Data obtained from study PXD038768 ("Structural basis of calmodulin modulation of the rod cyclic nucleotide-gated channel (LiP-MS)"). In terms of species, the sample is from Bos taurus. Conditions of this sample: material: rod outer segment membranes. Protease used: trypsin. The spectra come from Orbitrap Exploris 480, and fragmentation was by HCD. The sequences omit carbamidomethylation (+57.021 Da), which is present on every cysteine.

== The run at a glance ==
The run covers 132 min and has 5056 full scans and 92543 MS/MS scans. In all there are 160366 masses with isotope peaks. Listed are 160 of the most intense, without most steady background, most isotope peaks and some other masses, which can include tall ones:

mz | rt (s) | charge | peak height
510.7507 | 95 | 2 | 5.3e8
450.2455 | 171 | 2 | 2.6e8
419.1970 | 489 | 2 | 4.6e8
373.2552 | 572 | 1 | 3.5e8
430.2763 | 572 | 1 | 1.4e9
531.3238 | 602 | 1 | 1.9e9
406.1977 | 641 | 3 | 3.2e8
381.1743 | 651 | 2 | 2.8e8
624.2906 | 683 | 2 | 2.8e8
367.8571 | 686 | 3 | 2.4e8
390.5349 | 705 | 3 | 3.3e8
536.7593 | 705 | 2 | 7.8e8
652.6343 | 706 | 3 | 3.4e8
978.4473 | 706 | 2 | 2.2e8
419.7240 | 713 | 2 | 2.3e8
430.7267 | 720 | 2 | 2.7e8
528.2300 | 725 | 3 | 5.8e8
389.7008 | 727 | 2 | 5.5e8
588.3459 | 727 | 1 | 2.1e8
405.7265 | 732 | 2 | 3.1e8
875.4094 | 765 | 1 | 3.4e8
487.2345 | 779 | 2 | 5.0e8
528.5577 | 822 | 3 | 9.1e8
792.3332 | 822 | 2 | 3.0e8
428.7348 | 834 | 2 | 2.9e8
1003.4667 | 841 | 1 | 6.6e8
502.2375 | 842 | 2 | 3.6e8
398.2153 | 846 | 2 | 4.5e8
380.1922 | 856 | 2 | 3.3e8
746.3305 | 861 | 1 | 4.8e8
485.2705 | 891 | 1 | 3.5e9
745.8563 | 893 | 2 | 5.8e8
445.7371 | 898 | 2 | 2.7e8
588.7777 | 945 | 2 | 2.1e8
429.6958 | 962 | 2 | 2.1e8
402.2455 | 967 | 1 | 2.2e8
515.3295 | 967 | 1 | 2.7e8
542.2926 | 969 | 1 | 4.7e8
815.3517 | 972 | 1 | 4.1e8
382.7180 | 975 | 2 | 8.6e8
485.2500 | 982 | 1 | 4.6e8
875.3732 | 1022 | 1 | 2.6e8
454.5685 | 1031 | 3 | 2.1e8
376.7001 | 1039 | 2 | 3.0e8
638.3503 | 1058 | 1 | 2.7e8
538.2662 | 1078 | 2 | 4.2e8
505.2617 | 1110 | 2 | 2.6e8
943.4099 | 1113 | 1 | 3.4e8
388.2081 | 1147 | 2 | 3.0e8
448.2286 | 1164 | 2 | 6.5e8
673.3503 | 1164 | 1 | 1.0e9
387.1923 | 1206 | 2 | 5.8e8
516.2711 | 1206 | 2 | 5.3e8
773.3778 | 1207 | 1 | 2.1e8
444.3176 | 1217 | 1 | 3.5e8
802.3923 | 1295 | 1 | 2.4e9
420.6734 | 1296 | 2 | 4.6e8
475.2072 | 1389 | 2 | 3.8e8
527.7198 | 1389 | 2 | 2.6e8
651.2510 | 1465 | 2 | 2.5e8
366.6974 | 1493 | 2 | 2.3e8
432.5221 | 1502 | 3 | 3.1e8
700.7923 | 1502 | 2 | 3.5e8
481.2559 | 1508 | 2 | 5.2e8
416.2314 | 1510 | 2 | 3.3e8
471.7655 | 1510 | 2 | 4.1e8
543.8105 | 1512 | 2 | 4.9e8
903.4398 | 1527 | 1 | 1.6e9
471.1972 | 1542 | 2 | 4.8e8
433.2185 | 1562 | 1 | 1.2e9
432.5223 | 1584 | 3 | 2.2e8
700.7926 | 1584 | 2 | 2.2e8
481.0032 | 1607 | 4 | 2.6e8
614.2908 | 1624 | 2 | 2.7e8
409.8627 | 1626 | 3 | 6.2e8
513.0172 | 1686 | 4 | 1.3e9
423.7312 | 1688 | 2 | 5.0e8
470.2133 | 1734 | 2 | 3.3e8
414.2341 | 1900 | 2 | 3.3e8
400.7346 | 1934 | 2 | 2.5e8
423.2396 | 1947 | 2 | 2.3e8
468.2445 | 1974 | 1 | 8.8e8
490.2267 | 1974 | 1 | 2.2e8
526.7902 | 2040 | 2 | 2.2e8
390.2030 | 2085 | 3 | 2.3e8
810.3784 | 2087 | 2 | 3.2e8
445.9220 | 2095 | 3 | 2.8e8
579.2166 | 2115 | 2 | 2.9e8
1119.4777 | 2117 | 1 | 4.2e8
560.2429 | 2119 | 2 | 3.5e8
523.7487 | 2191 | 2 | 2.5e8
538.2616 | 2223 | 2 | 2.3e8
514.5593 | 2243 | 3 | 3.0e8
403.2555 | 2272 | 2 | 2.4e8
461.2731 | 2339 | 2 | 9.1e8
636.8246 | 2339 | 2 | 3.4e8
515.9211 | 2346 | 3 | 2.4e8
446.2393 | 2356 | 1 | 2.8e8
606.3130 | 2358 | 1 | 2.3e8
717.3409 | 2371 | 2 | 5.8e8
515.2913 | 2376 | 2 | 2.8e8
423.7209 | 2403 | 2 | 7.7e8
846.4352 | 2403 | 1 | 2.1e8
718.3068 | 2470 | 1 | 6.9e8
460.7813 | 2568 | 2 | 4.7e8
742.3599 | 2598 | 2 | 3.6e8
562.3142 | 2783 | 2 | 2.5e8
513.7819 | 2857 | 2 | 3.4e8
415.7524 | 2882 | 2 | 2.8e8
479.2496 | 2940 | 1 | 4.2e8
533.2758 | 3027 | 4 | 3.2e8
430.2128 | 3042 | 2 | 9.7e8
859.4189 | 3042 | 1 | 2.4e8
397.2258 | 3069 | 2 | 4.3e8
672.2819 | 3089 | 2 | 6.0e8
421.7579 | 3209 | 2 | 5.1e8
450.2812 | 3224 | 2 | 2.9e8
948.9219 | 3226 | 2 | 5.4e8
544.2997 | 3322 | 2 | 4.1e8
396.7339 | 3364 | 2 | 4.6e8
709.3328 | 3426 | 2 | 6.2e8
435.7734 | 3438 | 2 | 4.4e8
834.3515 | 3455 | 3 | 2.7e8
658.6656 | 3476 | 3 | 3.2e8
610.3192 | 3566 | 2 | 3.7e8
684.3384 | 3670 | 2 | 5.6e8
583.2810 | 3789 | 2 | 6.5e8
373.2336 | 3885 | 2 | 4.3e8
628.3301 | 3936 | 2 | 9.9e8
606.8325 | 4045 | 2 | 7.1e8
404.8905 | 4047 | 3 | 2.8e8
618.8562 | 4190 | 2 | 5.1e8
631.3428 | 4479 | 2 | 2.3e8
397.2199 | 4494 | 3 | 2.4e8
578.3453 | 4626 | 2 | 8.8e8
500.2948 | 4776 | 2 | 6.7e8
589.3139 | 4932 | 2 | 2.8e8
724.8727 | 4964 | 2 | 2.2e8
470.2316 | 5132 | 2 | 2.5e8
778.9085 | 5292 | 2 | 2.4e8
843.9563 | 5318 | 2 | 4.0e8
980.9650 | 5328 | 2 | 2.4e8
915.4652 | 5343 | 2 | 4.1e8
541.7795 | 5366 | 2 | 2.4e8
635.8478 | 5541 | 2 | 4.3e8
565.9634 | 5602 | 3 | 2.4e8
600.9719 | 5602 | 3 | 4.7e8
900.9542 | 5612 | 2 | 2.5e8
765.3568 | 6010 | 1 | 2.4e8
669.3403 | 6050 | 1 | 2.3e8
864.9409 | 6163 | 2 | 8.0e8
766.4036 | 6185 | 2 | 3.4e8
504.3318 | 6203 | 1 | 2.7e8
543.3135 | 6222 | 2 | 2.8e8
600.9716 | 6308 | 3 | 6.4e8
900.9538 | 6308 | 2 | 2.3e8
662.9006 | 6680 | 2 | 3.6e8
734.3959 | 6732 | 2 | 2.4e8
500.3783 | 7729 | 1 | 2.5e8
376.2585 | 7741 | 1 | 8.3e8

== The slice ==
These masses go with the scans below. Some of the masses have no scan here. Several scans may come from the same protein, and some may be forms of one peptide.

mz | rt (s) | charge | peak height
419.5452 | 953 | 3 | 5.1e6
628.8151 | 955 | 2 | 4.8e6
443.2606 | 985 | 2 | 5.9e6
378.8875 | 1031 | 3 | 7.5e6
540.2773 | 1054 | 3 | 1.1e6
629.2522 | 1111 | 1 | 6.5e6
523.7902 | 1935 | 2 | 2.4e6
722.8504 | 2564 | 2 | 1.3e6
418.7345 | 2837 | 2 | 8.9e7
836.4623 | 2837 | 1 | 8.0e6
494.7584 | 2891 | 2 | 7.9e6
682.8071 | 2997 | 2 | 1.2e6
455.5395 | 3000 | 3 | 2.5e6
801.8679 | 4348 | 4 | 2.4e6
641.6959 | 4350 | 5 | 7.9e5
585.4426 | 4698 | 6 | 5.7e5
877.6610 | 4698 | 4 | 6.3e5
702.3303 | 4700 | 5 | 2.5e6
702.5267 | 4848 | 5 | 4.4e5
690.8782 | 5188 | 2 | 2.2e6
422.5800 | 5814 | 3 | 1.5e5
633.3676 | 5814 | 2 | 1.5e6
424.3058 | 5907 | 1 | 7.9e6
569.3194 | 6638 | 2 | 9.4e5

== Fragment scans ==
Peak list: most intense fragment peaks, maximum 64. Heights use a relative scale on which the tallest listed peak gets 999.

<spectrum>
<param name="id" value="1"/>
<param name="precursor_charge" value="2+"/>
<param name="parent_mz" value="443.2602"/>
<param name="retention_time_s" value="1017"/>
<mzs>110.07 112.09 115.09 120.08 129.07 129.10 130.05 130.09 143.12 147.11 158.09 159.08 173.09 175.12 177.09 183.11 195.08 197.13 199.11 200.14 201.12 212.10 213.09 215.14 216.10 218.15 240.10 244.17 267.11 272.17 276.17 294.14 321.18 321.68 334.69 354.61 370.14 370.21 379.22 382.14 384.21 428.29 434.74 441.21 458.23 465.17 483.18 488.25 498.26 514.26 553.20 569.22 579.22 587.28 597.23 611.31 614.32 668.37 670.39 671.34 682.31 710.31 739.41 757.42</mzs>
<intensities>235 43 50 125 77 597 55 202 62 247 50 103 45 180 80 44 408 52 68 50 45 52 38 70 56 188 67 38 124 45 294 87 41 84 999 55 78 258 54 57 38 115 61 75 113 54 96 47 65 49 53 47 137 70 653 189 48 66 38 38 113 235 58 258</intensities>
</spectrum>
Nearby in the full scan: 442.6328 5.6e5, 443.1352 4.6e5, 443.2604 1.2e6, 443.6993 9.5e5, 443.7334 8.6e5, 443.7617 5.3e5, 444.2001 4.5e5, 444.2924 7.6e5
Assignment: QLQQGLAK
ID confidence: 0.45
What each peak is:
y1-H2O: 129.10
b3: 370.21
y1: 147.11
y1-NH3: 130.09
y2: 218.15
b6: 668.37
b4: 498.26
parent-NH3 2+: 434.74
b7: 739.41
y2-H2O: 200.14
y2-NH3: 201.12

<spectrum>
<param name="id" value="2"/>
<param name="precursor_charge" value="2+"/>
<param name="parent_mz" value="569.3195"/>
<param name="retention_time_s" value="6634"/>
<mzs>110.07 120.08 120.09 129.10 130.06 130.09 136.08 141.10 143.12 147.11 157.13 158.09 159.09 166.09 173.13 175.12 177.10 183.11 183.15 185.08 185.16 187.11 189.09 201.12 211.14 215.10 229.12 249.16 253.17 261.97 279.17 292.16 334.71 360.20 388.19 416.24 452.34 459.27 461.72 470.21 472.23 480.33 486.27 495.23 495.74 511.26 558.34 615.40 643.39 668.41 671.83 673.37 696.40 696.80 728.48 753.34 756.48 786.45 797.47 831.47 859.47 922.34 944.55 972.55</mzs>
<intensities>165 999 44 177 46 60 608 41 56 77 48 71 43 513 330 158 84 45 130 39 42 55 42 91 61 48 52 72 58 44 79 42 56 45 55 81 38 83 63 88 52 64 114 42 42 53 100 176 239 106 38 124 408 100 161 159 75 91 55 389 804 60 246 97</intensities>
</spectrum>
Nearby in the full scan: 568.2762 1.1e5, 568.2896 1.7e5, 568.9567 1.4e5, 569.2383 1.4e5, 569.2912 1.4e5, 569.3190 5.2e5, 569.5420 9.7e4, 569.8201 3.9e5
Assignment: TDLRPIYIF
ID confidence: 0.98
What each peak is:
imm F: 120.08
b7: 859.47
imm Y: 136.08
y1: 166.09
b6: 696.40
a7: 831.47
a8: 944.55
internal PI-CO: 183.15
b4: 486.27
a6: 668.41
b8: 972.55
internal DL-CO: 201.12
y2: 279.17
internal LRPI: 480.33
internal PI: 211.14
internal DL: 229.12
a2: 189.09
b5 2+: 292.16

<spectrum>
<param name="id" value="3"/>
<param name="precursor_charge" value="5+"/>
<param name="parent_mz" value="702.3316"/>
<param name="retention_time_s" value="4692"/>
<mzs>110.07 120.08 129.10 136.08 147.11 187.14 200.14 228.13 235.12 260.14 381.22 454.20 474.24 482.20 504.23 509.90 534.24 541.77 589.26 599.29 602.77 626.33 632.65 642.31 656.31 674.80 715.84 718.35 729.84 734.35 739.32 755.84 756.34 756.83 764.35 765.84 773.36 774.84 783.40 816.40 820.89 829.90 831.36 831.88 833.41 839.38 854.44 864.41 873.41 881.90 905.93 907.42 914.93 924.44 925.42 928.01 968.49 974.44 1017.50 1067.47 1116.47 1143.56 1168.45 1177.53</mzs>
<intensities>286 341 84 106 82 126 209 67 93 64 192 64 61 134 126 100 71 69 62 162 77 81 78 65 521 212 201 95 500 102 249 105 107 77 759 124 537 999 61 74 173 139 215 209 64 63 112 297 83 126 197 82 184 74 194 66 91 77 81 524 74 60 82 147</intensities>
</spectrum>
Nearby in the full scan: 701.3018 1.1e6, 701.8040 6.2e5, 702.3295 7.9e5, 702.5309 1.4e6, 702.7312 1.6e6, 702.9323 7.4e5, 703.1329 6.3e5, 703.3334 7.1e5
Assignment: FRTPSELHNDNFSLSTIAEGSHPNDDSSAPHK
ID confidence: 0.99
What each peak is:
y15 2+: 774.84
b13-H2O 2+: 764.35
b13 2+: 773.36
y10: 1067.47
b11 2+: 656.31
b12 2+: 729.84
imm F: 120.08
b15-H2O 2+: 864.41
imm H: 110.07
y14 2+: 739.32
y13 2+: 674.80
y18 2+: 925.42
y3: 381.22
b16-H2O 2+: 914.93
b14-H2O 2+: 820.89
b10 2+: 599.29
b14 2+: 829.90
y17 2+: 881.90
y15-H2O 2+: 765.84
b6: 718.35
internal HP: 235.12
b8: 968.49
y1-H2O: 129.10
b15 2+: 873.41
y1: 147.11
y6: 626.33
y11 2+: 602.77
y10 2+: 534.24
b9 2+: 541.77

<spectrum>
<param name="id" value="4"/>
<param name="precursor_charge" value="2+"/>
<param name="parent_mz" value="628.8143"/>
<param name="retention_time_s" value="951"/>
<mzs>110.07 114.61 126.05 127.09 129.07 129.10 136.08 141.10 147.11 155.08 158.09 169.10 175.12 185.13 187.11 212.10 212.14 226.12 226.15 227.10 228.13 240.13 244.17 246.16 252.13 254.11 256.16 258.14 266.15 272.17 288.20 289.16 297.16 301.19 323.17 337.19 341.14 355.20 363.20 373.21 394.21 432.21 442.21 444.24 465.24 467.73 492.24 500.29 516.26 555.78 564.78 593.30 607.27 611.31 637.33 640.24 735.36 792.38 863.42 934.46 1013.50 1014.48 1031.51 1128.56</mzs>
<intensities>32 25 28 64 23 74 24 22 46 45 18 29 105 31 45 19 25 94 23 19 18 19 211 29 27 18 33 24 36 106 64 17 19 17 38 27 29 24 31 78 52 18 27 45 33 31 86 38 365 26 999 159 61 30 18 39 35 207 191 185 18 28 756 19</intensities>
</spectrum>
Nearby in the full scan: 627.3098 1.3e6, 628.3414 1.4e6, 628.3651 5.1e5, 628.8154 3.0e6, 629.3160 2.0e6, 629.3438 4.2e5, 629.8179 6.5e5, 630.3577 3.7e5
Assignment: AGPPAAGKDETSR
ID confidence: 0.99
What each peak is:
y11 2+: 564.78
y10: 1031.51
y10 2+: 516.26
y7: 792.38
y8: 863.42
y9: 934.46
y12 2+: 593.30
y1: 175.12
b3: 226.12
y4: 492.24
internal GP-CO: 127.09
y5: 607.27
b5: 394.21
internal GP: 155.08
b4: 323.17
internal PPA: 266.15
y6: 735.36
b6: 465.24
y3: 363.20
y9 2+: 467.73
internal PA: 169.10
y10-NH3: 1014.48
internal PPAA: 337.19
internal GPP: 252.13
y11-H2O 2+: 555.78
b2: 129.07
internal PA-CO: 141.10
internal PAA: 240.13
y11: 1128.56
internal PAAG: 297.16
y10-H2O: 1013.50
y1-NH3: 158.09
y8 2+: 432.21

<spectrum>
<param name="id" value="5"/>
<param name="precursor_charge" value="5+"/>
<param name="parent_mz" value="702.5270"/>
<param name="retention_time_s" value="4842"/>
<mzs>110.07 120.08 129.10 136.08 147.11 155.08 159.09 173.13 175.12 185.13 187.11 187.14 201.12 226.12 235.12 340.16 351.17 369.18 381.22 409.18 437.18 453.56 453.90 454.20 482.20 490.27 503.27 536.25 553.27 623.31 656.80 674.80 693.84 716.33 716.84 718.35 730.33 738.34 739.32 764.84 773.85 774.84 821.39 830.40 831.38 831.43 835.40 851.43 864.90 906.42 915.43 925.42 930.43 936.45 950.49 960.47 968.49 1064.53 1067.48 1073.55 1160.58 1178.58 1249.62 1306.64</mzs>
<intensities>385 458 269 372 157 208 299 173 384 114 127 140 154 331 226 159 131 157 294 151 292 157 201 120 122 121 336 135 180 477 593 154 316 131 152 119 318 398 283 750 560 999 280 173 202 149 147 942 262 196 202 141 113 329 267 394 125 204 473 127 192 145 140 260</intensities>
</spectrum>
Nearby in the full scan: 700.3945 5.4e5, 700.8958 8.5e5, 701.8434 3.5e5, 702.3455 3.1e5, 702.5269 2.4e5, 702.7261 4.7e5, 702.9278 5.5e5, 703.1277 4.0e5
Compared with scan 3, this peptide measures about 0.98 Da heavier. Recurring here: scan 3's b8, y1, y3, y10, y13 2+, y14 2+, y15 2+ and y18 2+. Shifted by that mass, divided by the ion's charge: that scan's b11 2+ to 656.80, b12 2+ to 730.33, b13 2+ to 773.85, b14 2+ to 830.40.
Assignment: FRTPSELHNDN[Deamidated]FSLSTIAEGSHPNDDSSAPHK
ID confidence: 0.55
Also possible: FRTPSELHN[Deamidated]DNFSLSTIAEGSHPNDDSSAPHK, probability 0.35
What each peak is under the best match:
y15 2+: 774.84
b13-H2O 2+: 764.84
b11 2+: 656.80
b13 2+: 773.85
y10: 1067.48
imm F: 120.08
imm H: 110.07
b12 2+: 730.33
y3: 381.22
y14 2+: 739.32
b14-H2O 2+: 821.39
y1-H2O: 129.10
b8-H2O: 950.49
b15-H2O 2+: 864.90
internal HP: 235.12
b9-H2O: 1064.53
y16 2+: 831.38
b16-H2O 2+: 915.43
internal SL-CO: 173.13
b14 2+: 830.40
y1: 147.11
y13 2+: 674.80
internal SL: 201.12
y18 2+: 925.42
b6-NH3 2+: 351.17
b8: 968.49
b6: 718.35
internal IA: 185.13

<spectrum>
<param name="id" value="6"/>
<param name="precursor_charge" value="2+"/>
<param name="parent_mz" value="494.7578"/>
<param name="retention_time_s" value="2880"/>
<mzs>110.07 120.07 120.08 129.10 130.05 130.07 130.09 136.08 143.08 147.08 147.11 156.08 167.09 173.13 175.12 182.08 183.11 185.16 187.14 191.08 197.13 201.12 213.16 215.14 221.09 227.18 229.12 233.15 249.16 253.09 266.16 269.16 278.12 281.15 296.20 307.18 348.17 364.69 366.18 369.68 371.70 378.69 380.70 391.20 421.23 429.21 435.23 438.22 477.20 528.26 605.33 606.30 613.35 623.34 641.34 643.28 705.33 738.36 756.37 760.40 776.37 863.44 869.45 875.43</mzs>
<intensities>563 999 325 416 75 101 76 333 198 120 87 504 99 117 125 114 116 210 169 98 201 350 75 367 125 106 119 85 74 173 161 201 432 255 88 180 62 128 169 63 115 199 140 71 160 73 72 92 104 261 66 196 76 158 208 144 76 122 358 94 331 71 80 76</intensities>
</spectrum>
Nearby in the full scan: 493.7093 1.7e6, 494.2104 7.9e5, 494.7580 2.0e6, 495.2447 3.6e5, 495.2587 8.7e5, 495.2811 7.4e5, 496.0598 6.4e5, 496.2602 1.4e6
Assignment: HDKFLDTL
ID confidence: 0.98
What each peak is:
imm H: 110.07
y2-H2O: 215.14
b6: 756.37
imm F: 120.08
b4: 528.26
b5: 641.34
b6 2+: 378.69
b2: 253.09
b5-H2O: 623.34
b6-H2O: 738.36
y2: 233.15
a5: 613.35
b7 2+: 429.21
internal DKF: 391.20
b6-H2O 2+: 369.68

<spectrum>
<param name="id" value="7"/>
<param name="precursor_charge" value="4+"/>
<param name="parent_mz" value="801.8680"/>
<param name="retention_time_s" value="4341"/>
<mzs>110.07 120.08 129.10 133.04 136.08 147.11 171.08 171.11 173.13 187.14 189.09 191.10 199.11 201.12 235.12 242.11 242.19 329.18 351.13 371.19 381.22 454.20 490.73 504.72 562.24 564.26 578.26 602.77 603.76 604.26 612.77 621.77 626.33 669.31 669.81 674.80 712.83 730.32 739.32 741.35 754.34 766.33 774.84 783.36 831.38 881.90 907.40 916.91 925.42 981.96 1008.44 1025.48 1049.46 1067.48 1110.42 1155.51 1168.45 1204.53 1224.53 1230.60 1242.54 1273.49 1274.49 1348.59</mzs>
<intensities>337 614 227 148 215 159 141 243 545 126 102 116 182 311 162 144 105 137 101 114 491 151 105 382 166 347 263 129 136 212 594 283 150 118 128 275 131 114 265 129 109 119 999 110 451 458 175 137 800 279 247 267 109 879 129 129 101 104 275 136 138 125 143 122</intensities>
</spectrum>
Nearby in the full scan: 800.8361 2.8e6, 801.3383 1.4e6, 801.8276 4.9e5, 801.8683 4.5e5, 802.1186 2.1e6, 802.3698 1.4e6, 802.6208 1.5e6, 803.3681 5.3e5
Compared with scan 3, this peptide measures about 303.18 Da lighter. The peaks in common include scan 3's y6, y10, y11 2+, y13 2+, y14 2+, y15 2+, y17 2+ and y18 2+. Shifted by that mass, divided by the ion's charge: that scan's b11 2+ to 504.72 (b9 2+ here), b12 2+ to 578.26 (b10 2+ here), b13 2+ to 621.77 (b11 2+ here).
Assignment: TPSELHNDNFSLSTIAEGSHPNDDSSAPHK
ID confidence: 0.99
What each peak is:
y15 2+: 774.84
y10: 1067.48
y18 2+: 925.42
imm F: 120.08
b11-H2O 2+: 612.77
internal SL-CO: 173.13
y3: 381.22
y17 2+: 881.90
y16 2+: 831.38
b9 2+: 504.72
imm H: 110.07
internal SL: 201.12
b11 2+: 621.77
y19 2+: 981.96
y13 2+: 674.80
b11-H2O: 1224.53
y20 2+: 1025.48
y14 2+: 739.32
b10 2+: 578.26
b9: 1008.44
a2: 171.11
y1-H2O: 129.10
b2: 199.11
internal HP: 235.12
y1: 147.11
y6: 626.33
internal ST-H2O: 171.08
b11: 1242.54
y18-NH3 2+: 916.91
b13-H2O 2+: 712.83
y11 2+: 602.77
y7: 741.35
b10: 1155.51
b12-H2O 2+ isotope: 669.81
y13: 1348.59
y15-NH3 2+: 766.33
b12-H2O 2+: 669.31
internal IAEG: 371.19
y14-H2O 2+: 730.32
y10-H2O: 1049.46
y11: 1204.53
internal ST: 189.09

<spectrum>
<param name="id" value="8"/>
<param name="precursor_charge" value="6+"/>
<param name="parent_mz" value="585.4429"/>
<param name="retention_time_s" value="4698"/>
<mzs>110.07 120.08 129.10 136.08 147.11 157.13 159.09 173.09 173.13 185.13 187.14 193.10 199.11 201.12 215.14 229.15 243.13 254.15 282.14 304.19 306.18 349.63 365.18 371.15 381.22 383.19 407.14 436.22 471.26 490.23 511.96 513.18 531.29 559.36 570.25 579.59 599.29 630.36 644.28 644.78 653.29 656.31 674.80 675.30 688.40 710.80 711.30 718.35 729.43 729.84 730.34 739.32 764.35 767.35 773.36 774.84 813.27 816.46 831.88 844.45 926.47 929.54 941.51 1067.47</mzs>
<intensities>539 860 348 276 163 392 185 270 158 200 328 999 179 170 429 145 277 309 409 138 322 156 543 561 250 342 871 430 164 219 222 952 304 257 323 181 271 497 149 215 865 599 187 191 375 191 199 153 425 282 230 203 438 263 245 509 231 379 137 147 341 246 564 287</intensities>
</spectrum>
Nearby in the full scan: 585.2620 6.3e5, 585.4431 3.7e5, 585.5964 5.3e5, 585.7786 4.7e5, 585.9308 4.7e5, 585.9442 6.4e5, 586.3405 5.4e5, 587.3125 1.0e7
Same neutral mass as scan 3, in a different charge state and at about the same time. Shared peaks include scan 3's b12 2+, b13 2+, y1, y3, y10, y13 2+, y14 2+ and y15 2+.
Assignment: FRTPSELHNDNFSLSTIAEGSHPNDDSSAPHK
ID confidence: 0.90
What each peak is:
imm F: 120.08
b11 2+: 656.31
imm H: 110.07
y15 2+: 774.84
b13-H2O 2+: 764.35
y1-H2O: 129.10
y10: 1067.47
b12 2+: 729.84
b10 2+: 599.29
y3: 381.22
b13 2+: 773.36
y14 2+: 739.32
y13 2+ isotope: 675.30
y13 2+: 674.80
y1: 147.11
b6: 718.35

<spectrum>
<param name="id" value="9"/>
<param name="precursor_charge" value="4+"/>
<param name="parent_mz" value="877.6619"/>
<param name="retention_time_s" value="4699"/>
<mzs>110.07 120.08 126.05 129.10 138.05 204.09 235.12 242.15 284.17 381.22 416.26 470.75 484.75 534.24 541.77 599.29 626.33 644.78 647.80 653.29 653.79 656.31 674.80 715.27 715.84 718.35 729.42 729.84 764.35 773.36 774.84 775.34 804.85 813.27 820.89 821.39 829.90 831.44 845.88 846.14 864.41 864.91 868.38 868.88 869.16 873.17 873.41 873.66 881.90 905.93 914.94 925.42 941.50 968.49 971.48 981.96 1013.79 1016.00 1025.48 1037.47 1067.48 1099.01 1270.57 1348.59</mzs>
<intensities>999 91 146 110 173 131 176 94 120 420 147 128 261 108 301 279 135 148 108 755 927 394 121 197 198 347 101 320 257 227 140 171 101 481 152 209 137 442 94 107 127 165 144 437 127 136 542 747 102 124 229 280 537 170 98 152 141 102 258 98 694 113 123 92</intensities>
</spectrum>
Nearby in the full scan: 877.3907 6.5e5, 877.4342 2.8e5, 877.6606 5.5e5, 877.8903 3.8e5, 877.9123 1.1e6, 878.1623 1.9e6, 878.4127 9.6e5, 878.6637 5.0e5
Same neutral mass as scan 3, at another charge and at about the same time. Recurring here: that scan's y3, y6, y10, y10 2+, y13 2+, y15 2+, y17 2+ and y18 2+.
Assignment: FRTPSELHNDNFSLSTIAEGSHPNDDSSAPHK
ID confidence: 0.99
What each peak is:
imm H: 110.07
y10: 1067.48
b15 2+: 873.41
b7: 831.44
y3: 381.22
b11 2+: 656.31
b6: 718.35
b12 2+: 729.84
b9 2+: 541.77
y18 2+: 925.42
b10 2+: 599.29
b8 2+: 484.75
y20 2+: 1025.48
b13-H2O 2+: 764.35
b16-H2O 2+: 914.94
b13 2+: 773.36
b14-NH3 2+: 821.39
internal HP: 235.12
y15 2+ isotope: 775.34
b8: 968.49
b15-NH3 2+: 864.91
y19 2+: 981.96
b14-H2O 2+: 820.89
y15 2+: 774.84
b14 2+: 829.90
y6: 626.33
b15-H2O 2+: 864.41
y24 2+: 1270.57
y13 2+: 674.80
y2: 284.17
y21 2+: 1099.01
y1-H2O: 129.10
y10 2+: 534.24
b11-NH3 2+: 647.80
b18 2+: 1016.00
y17 2+: 881.90
b17-H2O 2+: 971.48
y13: 1348.59
imm F: 120.08

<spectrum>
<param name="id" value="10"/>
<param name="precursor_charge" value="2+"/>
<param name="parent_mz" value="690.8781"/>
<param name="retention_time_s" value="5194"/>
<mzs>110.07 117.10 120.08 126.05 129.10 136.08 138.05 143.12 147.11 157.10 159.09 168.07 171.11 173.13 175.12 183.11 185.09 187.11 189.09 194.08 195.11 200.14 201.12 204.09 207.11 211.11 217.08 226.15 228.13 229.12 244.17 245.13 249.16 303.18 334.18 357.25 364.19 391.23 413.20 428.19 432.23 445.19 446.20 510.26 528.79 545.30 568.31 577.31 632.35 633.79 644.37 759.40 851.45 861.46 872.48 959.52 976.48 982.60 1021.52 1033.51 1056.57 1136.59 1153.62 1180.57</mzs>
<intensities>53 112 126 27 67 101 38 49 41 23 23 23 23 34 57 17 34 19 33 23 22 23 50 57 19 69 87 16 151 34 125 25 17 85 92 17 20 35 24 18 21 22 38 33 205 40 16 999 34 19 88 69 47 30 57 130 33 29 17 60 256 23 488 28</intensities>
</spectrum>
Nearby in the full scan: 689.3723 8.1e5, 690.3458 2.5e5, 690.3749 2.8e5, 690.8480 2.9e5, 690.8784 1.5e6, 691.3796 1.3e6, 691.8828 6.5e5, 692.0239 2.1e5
Assignment: VQPPSLDVLEQR
ID confidence: 0.99
What each peak is:
y10 2+: 577.31
y10: 1153.62
y9: 1056.57
y9 2+: 528.79
b2: 228.13
y8: 959.52
y5: 644.37
y2: 303.18
b2-NH3: 211.11
y6: 759.40
y1: 175.12
y7: 872.48
internal SL: 201.12
y4: 545.30
internal SL-CO: 173.13
internal LD: 229.12
internal PS: 185.09
internal PPSLD: 510.26
internal PSLD: 413.20
internal PS-CO: 157.10
a2: 200.14
y10-NH3: 1136.59
internal PP: 195.11
internal SL-H2O: 183.11
y10-H2O 2+: 568.31

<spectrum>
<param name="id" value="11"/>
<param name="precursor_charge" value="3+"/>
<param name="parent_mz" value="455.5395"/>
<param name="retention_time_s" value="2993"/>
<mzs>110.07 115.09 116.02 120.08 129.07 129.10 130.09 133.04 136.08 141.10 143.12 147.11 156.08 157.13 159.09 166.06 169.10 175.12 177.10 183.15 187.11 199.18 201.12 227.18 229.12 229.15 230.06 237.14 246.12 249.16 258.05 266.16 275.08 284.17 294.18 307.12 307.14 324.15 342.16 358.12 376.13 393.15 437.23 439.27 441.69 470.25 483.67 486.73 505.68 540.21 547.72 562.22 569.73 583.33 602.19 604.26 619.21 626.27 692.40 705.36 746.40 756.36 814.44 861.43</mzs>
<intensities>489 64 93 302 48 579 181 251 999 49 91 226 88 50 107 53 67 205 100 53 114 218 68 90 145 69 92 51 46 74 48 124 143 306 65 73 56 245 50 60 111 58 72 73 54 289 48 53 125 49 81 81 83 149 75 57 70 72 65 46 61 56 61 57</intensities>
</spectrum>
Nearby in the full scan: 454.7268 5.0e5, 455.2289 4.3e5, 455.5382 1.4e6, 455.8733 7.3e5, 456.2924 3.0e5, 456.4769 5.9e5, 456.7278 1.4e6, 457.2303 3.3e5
Assignment: CNTQDYIWHK
ID confidence: 0.99
What each peak is:
imm Y: 136.08
y1-H2O: 129.10
imm H: 110.07
y2: 284.17
y3: 470.25
a1: 133.04
internal WH: 324.15
y1: 147.11
y1-NH3: 130.09
y4: 583.33
b2: 275.08
y2-H2O: 266.16
b3: 376.13
imm W: 159.09
b5-NH3: 602.19
internal IWH: 437.23
b5: 619.21
y5: 746.40
b3-H2O: 358.12
y6: 861.43
y7-NH3 2+: 486.73
b2-NH3: 258.05

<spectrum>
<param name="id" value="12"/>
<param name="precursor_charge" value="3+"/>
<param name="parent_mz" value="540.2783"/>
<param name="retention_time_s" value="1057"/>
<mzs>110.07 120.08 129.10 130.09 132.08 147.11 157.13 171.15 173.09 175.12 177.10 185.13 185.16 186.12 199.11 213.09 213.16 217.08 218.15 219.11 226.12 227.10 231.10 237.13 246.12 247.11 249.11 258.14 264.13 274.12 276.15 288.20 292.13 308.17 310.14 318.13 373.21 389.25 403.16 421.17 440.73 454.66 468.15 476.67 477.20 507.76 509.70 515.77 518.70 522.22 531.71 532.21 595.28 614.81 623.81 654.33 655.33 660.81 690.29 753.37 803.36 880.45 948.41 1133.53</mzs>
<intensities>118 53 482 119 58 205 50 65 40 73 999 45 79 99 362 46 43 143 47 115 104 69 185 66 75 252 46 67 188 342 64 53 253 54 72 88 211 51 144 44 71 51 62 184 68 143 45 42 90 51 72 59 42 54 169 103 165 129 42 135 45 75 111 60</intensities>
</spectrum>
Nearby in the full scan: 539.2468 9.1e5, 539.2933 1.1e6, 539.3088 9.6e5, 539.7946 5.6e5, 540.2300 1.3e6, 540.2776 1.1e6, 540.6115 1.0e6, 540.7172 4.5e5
Assignment: LGKPRPEDHTDPEK
ID confidence: 0.90
What each peak is:
y1-H2O: 129.10
y3: 373.21
y1: 147.11
b11 2+: 623.81
y13 2+: 753.37
y11 2+: 660.81
y1-NH3: 130.09
imm H: 110.07
y2-H2O: 258.14
y2: 276.15
b11-H2O 2+: 614.81
b9 2+: 515.77

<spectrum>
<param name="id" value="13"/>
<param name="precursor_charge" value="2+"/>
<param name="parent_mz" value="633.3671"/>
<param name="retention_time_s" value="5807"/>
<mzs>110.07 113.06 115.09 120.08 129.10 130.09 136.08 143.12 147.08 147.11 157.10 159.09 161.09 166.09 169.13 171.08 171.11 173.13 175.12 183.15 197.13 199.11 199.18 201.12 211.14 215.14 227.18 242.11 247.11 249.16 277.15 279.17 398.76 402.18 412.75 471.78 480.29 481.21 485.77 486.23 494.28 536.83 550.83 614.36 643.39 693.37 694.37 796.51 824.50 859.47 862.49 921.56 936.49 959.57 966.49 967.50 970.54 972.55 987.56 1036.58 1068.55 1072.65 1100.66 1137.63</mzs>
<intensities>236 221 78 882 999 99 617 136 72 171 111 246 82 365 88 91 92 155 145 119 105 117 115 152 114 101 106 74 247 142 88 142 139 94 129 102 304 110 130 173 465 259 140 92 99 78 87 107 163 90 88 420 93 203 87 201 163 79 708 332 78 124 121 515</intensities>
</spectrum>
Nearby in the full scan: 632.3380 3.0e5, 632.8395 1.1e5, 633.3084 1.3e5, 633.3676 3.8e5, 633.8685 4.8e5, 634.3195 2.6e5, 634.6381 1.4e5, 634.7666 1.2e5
Relative to scan 2, this peptide measures about 128.10 Da heavier. Recurring here: scan 2's y1 and y2. Moved by the same mass: scan 2's b4 to 614.36 (b5 here), b6 to 824.50 (b7 here), b7 to 987.56 (b8 here), b8 to 1100.66 (b9 here).
Assignment: KTDLRPIYIF
ID confidence: 0.99
What each peak is:
imm F: 120.08
b8: 987.56
imm Y: 136.08
y9: 1137.63
b8 2+: 494.28
y7: 921.56
y1: 166.09
y8: 1036.58
a8: 959.57
b7: 824.50
b8-NH3: 970.54
y2: 279.17
internal IY-CO: 249.16
b9 2+: 550.83
b8-NH3 2+: 485.77
b7 2+: 412.75
a9: 1072.65
b9: 1100.66
internal PI-CO: 183.15
internal PI: 211.14
a7: 796.51
b5: 614.36
internal IY: 277.15

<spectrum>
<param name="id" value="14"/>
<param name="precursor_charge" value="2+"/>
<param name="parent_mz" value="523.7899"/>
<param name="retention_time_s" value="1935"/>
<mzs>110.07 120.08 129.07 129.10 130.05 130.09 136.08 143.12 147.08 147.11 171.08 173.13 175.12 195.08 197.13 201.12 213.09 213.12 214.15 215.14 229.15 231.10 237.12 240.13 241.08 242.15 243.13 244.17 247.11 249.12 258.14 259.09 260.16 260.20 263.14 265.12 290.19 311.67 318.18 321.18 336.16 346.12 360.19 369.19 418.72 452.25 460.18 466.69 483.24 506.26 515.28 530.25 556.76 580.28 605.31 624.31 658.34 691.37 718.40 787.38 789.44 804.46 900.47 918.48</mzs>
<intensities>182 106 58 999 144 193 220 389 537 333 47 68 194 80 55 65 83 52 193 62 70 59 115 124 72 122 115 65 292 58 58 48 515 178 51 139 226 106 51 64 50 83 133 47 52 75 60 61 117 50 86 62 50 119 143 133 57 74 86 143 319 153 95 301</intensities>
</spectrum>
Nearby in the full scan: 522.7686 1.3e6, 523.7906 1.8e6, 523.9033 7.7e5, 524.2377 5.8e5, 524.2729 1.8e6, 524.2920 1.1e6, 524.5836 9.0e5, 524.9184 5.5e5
Assignment: KEALSEEIK
ID confidence: 0.99
What each peak is:
y1-H2O: 129.10
y1: 147.11
y7: 789.44
y8: 918.48
y1-NH3: 130.09
y2: 260.20
y5: 605.31
b7: 787.38
b2-H2O: 240.13
b8: 900.47
y6: 718.40
parent-NH3 2+: 515.28
internal SEE: 346.12
b2: 258.14
b6: 658.34
b4-NH3 2+: 213.12

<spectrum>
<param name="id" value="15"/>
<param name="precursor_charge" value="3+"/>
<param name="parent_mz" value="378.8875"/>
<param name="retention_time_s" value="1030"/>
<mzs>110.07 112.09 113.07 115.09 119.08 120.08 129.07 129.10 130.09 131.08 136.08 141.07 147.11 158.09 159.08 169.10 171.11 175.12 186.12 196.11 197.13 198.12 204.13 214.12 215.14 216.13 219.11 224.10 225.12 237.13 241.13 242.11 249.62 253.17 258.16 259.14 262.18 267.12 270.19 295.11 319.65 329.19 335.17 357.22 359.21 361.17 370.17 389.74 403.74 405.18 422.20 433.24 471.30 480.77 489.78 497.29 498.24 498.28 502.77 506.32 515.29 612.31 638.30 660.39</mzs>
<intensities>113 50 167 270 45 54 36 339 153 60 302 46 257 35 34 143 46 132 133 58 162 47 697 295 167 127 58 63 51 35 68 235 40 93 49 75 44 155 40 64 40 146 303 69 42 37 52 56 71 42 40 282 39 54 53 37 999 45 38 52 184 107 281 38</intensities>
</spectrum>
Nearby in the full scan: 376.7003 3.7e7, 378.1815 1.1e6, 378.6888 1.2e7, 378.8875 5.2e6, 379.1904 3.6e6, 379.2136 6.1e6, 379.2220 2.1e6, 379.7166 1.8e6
Assignment: LRPRPGEPGR
ID confidence: 0.50
What each peak is:
y8 2+: 433.24
y3: 329.19
y1: 175.12
y6: 612.31
b2-NH3: 253.17
b7 2+: 403.74
b9 2+: 480.77
b4-NH3: 506.32
imm R-NH3: 112.09
b4 2+: 262.18
b2: 270.19
b6-NH3: 660.39
y9-NH3 2+: 502.77
y1-NH3: 158.09

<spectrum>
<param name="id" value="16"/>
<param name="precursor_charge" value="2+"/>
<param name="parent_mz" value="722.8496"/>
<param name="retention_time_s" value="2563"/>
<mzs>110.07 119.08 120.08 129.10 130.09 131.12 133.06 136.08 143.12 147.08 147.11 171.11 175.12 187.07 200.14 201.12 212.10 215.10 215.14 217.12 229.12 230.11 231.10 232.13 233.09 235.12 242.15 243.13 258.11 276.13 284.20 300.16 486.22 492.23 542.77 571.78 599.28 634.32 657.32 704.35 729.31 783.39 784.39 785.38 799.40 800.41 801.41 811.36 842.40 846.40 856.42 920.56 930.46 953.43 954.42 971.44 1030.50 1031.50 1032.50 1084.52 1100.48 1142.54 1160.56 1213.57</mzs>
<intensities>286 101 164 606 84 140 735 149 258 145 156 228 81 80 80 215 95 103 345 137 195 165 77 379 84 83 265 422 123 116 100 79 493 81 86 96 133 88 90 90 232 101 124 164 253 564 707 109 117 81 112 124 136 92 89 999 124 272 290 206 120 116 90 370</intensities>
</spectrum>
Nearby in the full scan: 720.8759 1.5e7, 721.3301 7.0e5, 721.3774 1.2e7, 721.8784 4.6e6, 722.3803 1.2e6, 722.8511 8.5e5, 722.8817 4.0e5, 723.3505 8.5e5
Assignment: LEGGKGDQADLEVN
ID confidence: 0.99
What each peak is:
b10: 971.44
y1: 133.06
b10 2+: 486.22
b2: 243.13
y2: 232.13
b12: 1213.57
a2: 215.14
b11: 1084.52
b8: 785.38
b9: 856.42
y2-NH3: 215.10
b10-H2O: 953.43
b7: 657.32
b10-NH3: 954.42
b11 2+: 542.77
b3: 300.16

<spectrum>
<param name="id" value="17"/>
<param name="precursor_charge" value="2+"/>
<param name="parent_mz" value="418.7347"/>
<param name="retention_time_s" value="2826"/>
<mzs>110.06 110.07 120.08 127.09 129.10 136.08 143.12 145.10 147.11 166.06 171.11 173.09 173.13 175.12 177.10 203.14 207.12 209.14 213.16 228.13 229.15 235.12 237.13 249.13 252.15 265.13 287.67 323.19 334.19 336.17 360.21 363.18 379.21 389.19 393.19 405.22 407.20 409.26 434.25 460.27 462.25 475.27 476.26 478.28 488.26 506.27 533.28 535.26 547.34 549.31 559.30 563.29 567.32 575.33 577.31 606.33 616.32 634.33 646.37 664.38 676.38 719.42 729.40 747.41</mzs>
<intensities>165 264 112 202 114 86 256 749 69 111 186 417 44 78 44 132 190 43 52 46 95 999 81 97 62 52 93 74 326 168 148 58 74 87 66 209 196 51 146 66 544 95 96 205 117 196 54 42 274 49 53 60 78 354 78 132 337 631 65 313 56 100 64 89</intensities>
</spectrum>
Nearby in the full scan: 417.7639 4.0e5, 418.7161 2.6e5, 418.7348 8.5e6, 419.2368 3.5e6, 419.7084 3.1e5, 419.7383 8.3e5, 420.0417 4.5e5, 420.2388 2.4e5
Assignment: FRTATGAI
ID confidence: 0.98
What each peak is:
b6: 634.33
b6-H2O: 616.32
b3: 405.22
a6: 606.33
y2: 203.14
imm F: 120.08
b4: 476.26
b5: 577.31
b5-H2O: 559.30
a5: 549.31

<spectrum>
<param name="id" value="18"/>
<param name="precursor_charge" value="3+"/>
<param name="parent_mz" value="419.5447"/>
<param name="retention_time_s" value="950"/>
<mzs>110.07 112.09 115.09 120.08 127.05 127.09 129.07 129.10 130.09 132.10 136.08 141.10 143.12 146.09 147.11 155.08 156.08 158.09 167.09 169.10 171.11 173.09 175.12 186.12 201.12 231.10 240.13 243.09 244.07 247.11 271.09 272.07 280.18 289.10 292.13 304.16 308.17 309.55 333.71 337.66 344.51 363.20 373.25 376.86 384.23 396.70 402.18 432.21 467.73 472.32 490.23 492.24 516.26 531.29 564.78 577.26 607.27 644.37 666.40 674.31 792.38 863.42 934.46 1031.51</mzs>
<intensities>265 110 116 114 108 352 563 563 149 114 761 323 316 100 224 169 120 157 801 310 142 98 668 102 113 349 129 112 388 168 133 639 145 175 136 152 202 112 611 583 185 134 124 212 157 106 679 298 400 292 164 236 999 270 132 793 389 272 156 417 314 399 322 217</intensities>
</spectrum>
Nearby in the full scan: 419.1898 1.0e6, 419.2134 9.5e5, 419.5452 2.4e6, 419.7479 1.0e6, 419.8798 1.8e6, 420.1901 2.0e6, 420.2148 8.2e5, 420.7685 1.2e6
Same neutral mass as scan 4, at another charge and at about the same time. Shared peaks include that scan's y7, y8, y8 2+, y9, y9 2+, y10, y10 2+ and y11 2+.
Assignment: AGPPAAGKDETSR
ID confidence: 0.99
What each peak is:
y10 2+: 516.26
y1: 175.12
b2: 129.07
y9 2+: 467.73
y8: 863.42
y5: 607.27
y9: 934.46
y7: 792.38
y8 2+: 432.21
y4: 492.24
y10: 1031.51
y11 3+: 376.86
y10 3+: 344.51
y1-NH3: 158.09
y3: 363.20
y11 2+: 564.78
internal PAA: 240.13
imm R-NH3: 112.09
y7 2+: 396.70

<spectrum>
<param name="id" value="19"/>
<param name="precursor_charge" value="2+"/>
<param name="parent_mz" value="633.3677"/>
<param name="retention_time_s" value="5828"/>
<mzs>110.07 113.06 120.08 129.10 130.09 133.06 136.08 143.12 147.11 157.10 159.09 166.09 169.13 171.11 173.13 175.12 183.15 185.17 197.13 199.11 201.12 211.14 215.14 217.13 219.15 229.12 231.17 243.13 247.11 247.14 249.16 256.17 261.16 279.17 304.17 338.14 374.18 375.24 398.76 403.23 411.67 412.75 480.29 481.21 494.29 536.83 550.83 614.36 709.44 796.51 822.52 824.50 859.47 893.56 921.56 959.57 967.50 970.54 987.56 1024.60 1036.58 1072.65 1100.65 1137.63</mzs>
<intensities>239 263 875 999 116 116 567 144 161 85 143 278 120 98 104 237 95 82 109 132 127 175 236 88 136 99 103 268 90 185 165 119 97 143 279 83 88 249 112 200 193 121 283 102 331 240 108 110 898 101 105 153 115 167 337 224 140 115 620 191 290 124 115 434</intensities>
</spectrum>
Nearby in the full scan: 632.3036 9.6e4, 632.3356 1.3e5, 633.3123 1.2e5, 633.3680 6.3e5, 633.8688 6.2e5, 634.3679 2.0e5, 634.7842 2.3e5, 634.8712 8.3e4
The same precursor as scan 13 and at about the same time. Recurring here: that scan's b8 2+, b9, b9 2+, y1, y2, y7, y8 and y9.
Assignment: KTDLRPIYIF
ID confidence: 0.99
What each peak is:
imm F: 120.08
b8: 987.56
imm Y: 136.08
y9: 1137.63
y7: 921.56
b8 2+: 494.29
y8: 1036.58
y1: 166.09
a8: 959.57
b7: 824.50
y2: 279.17
a9: 1072.65
b7 2+: 412.75
b8-NH3: 970.54
b9: 1100.65
b5: 614.36
b9 2+: 550.83
y2-H2O: 261.16

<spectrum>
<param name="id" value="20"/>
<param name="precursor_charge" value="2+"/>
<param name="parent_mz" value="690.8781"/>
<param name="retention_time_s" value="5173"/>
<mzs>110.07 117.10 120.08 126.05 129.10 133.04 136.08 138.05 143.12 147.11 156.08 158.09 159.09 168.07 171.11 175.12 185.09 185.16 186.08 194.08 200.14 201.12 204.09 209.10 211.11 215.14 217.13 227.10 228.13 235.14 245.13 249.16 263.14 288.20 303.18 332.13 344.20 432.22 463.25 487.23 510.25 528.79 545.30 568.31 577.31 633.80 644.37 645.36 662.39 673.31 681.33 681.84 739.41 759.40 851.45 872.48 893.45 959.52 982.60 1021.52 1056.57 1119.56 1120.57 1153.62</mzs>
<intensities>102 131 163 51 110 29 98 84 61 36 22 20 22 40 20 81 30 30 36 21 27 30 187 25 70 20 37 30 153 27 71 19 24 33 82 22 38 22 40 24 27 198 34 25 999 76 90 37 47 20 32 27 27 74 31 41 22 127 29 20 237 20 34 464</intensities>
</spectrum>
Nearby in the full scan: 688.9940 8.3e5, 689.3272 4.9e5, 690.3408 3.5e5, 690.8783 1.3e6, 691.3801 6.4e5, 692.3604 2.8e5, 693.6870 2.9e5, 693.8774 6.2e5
The same precursor as scan 10 and at about the same time. Shared peaks include that scan's y5, y6, y7, y8, y9, y9 2+, y10 and y10 2+.
Assignment: VQPPSLDVLEQR
ID confidence: 0.99
What each peak is:
y10 2+: 577.31
y10: 1153.62
y9: 1056.57
y9 2+: 528.79
b2: 228.13
y8: 959.52
y5: 644.37
y2: 303.18
y1: 175.12
y6: 759.40
b2-NH3: 211.11
y7: 872.48
y4: 545.30
internal PS: 185.09
internal SL: 201.12
internal PPSLD: 510.25
a2: 200.14
y10-H2O 2+: 568.31
y3: 432.22
y1-NH3: 158.09

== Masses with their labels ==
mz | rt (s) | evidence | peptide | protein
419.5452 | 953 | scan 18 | AGPPAAGKDETSR | CSPG5
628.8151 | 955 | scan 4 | AGPPAAGKDETSR | CSPG5
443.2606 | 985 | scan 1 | QLQQGLAK (only a guess) | TRRAP, if the peptide is right
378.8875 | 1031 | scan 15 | LRPRPGEPGR (uncertain) | CSPG5, if the peptide is right
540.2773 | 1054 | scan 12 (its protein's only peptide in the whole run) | LGKPRPEDHTDPEK | MIA3 (rests on one peptide)
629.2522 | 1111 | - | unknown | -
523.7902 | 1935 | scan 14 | KEALSEEIK | GUK1
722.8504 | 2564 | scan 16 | LEGGKGDQADLEVN | CSPG5
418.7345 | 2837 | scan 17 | FRTATGAI | TRRAP
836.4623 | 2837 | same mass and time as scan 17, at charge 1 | FRTATGAI | TRRAP
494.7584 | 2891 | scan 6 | HDKFLDTL | TRRAP
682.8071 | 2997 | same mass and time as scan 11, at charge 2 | CNTQDYIWHK | CSPG5
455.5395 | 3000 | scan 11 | CNTQDYIWHK | CSPG5
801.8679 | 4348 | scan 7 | TPSELHNDNFSLSTIAEGSHPNDDSSAPHK | CSPG5
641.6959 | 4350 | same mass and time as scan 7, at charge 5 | TPSELHNDNFSLSTIAEGSHPNDDSSAPHK | CSPG5
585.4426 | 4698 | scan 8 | FRTPSELHNDNFSLSTIAEGSHPNDDSSAPHK | CSPG5
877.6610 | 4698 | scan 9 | FRTPSELHNDNFSLSTIAEGSHPNDDSSAPHK | CSPG5
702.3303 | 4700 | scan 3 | FRTPSELHNDNFSLSTIAEGSHPNDDSSAPHK | CSPG5
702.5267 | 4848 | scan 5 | FRTPSELHNDN[Deamidated]FSLSTIAEGSHPNDDSSAPHK (site uncertain) | CSPG5
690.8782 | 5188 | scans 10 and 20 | VQPPSLDVLEQR | GUK1
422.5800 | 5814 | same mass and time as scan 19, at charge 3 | KTDLRPIYIF | GUK1
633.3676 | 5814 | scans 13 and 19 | KTDLRPIYIF | GUK1
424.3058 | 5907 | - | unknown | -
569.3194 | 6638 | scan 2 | TDLRPIYIF | GUK1

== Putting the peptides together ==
- Scans 2, 10, 13, 14, 19 and 20: 4 peptides of Guanylate kinase (GUK1, P46195). These scans cover residues 112-133 and 182-190 of its 198 residues.
- Scans 3, 4, 5, 7, 8, 9, 11, 16 and 18: 5 peptides of Chondroitin sulfate proteoglycan 5 (CSPG5, Q0VCM1). These scans cover residues 63-75, 404-413, 468-499 and 524-537 of its 544 residues. Scan 15 may belong here too.
- Scans 6 and 17: 2 peptides of Transformation/transcription domain associated protein (TRRAP, A0AAA9SH40). These scans cover residues 2069-2076 and 2603-2610 of its 3874 residues. Scan 1 may belong here too.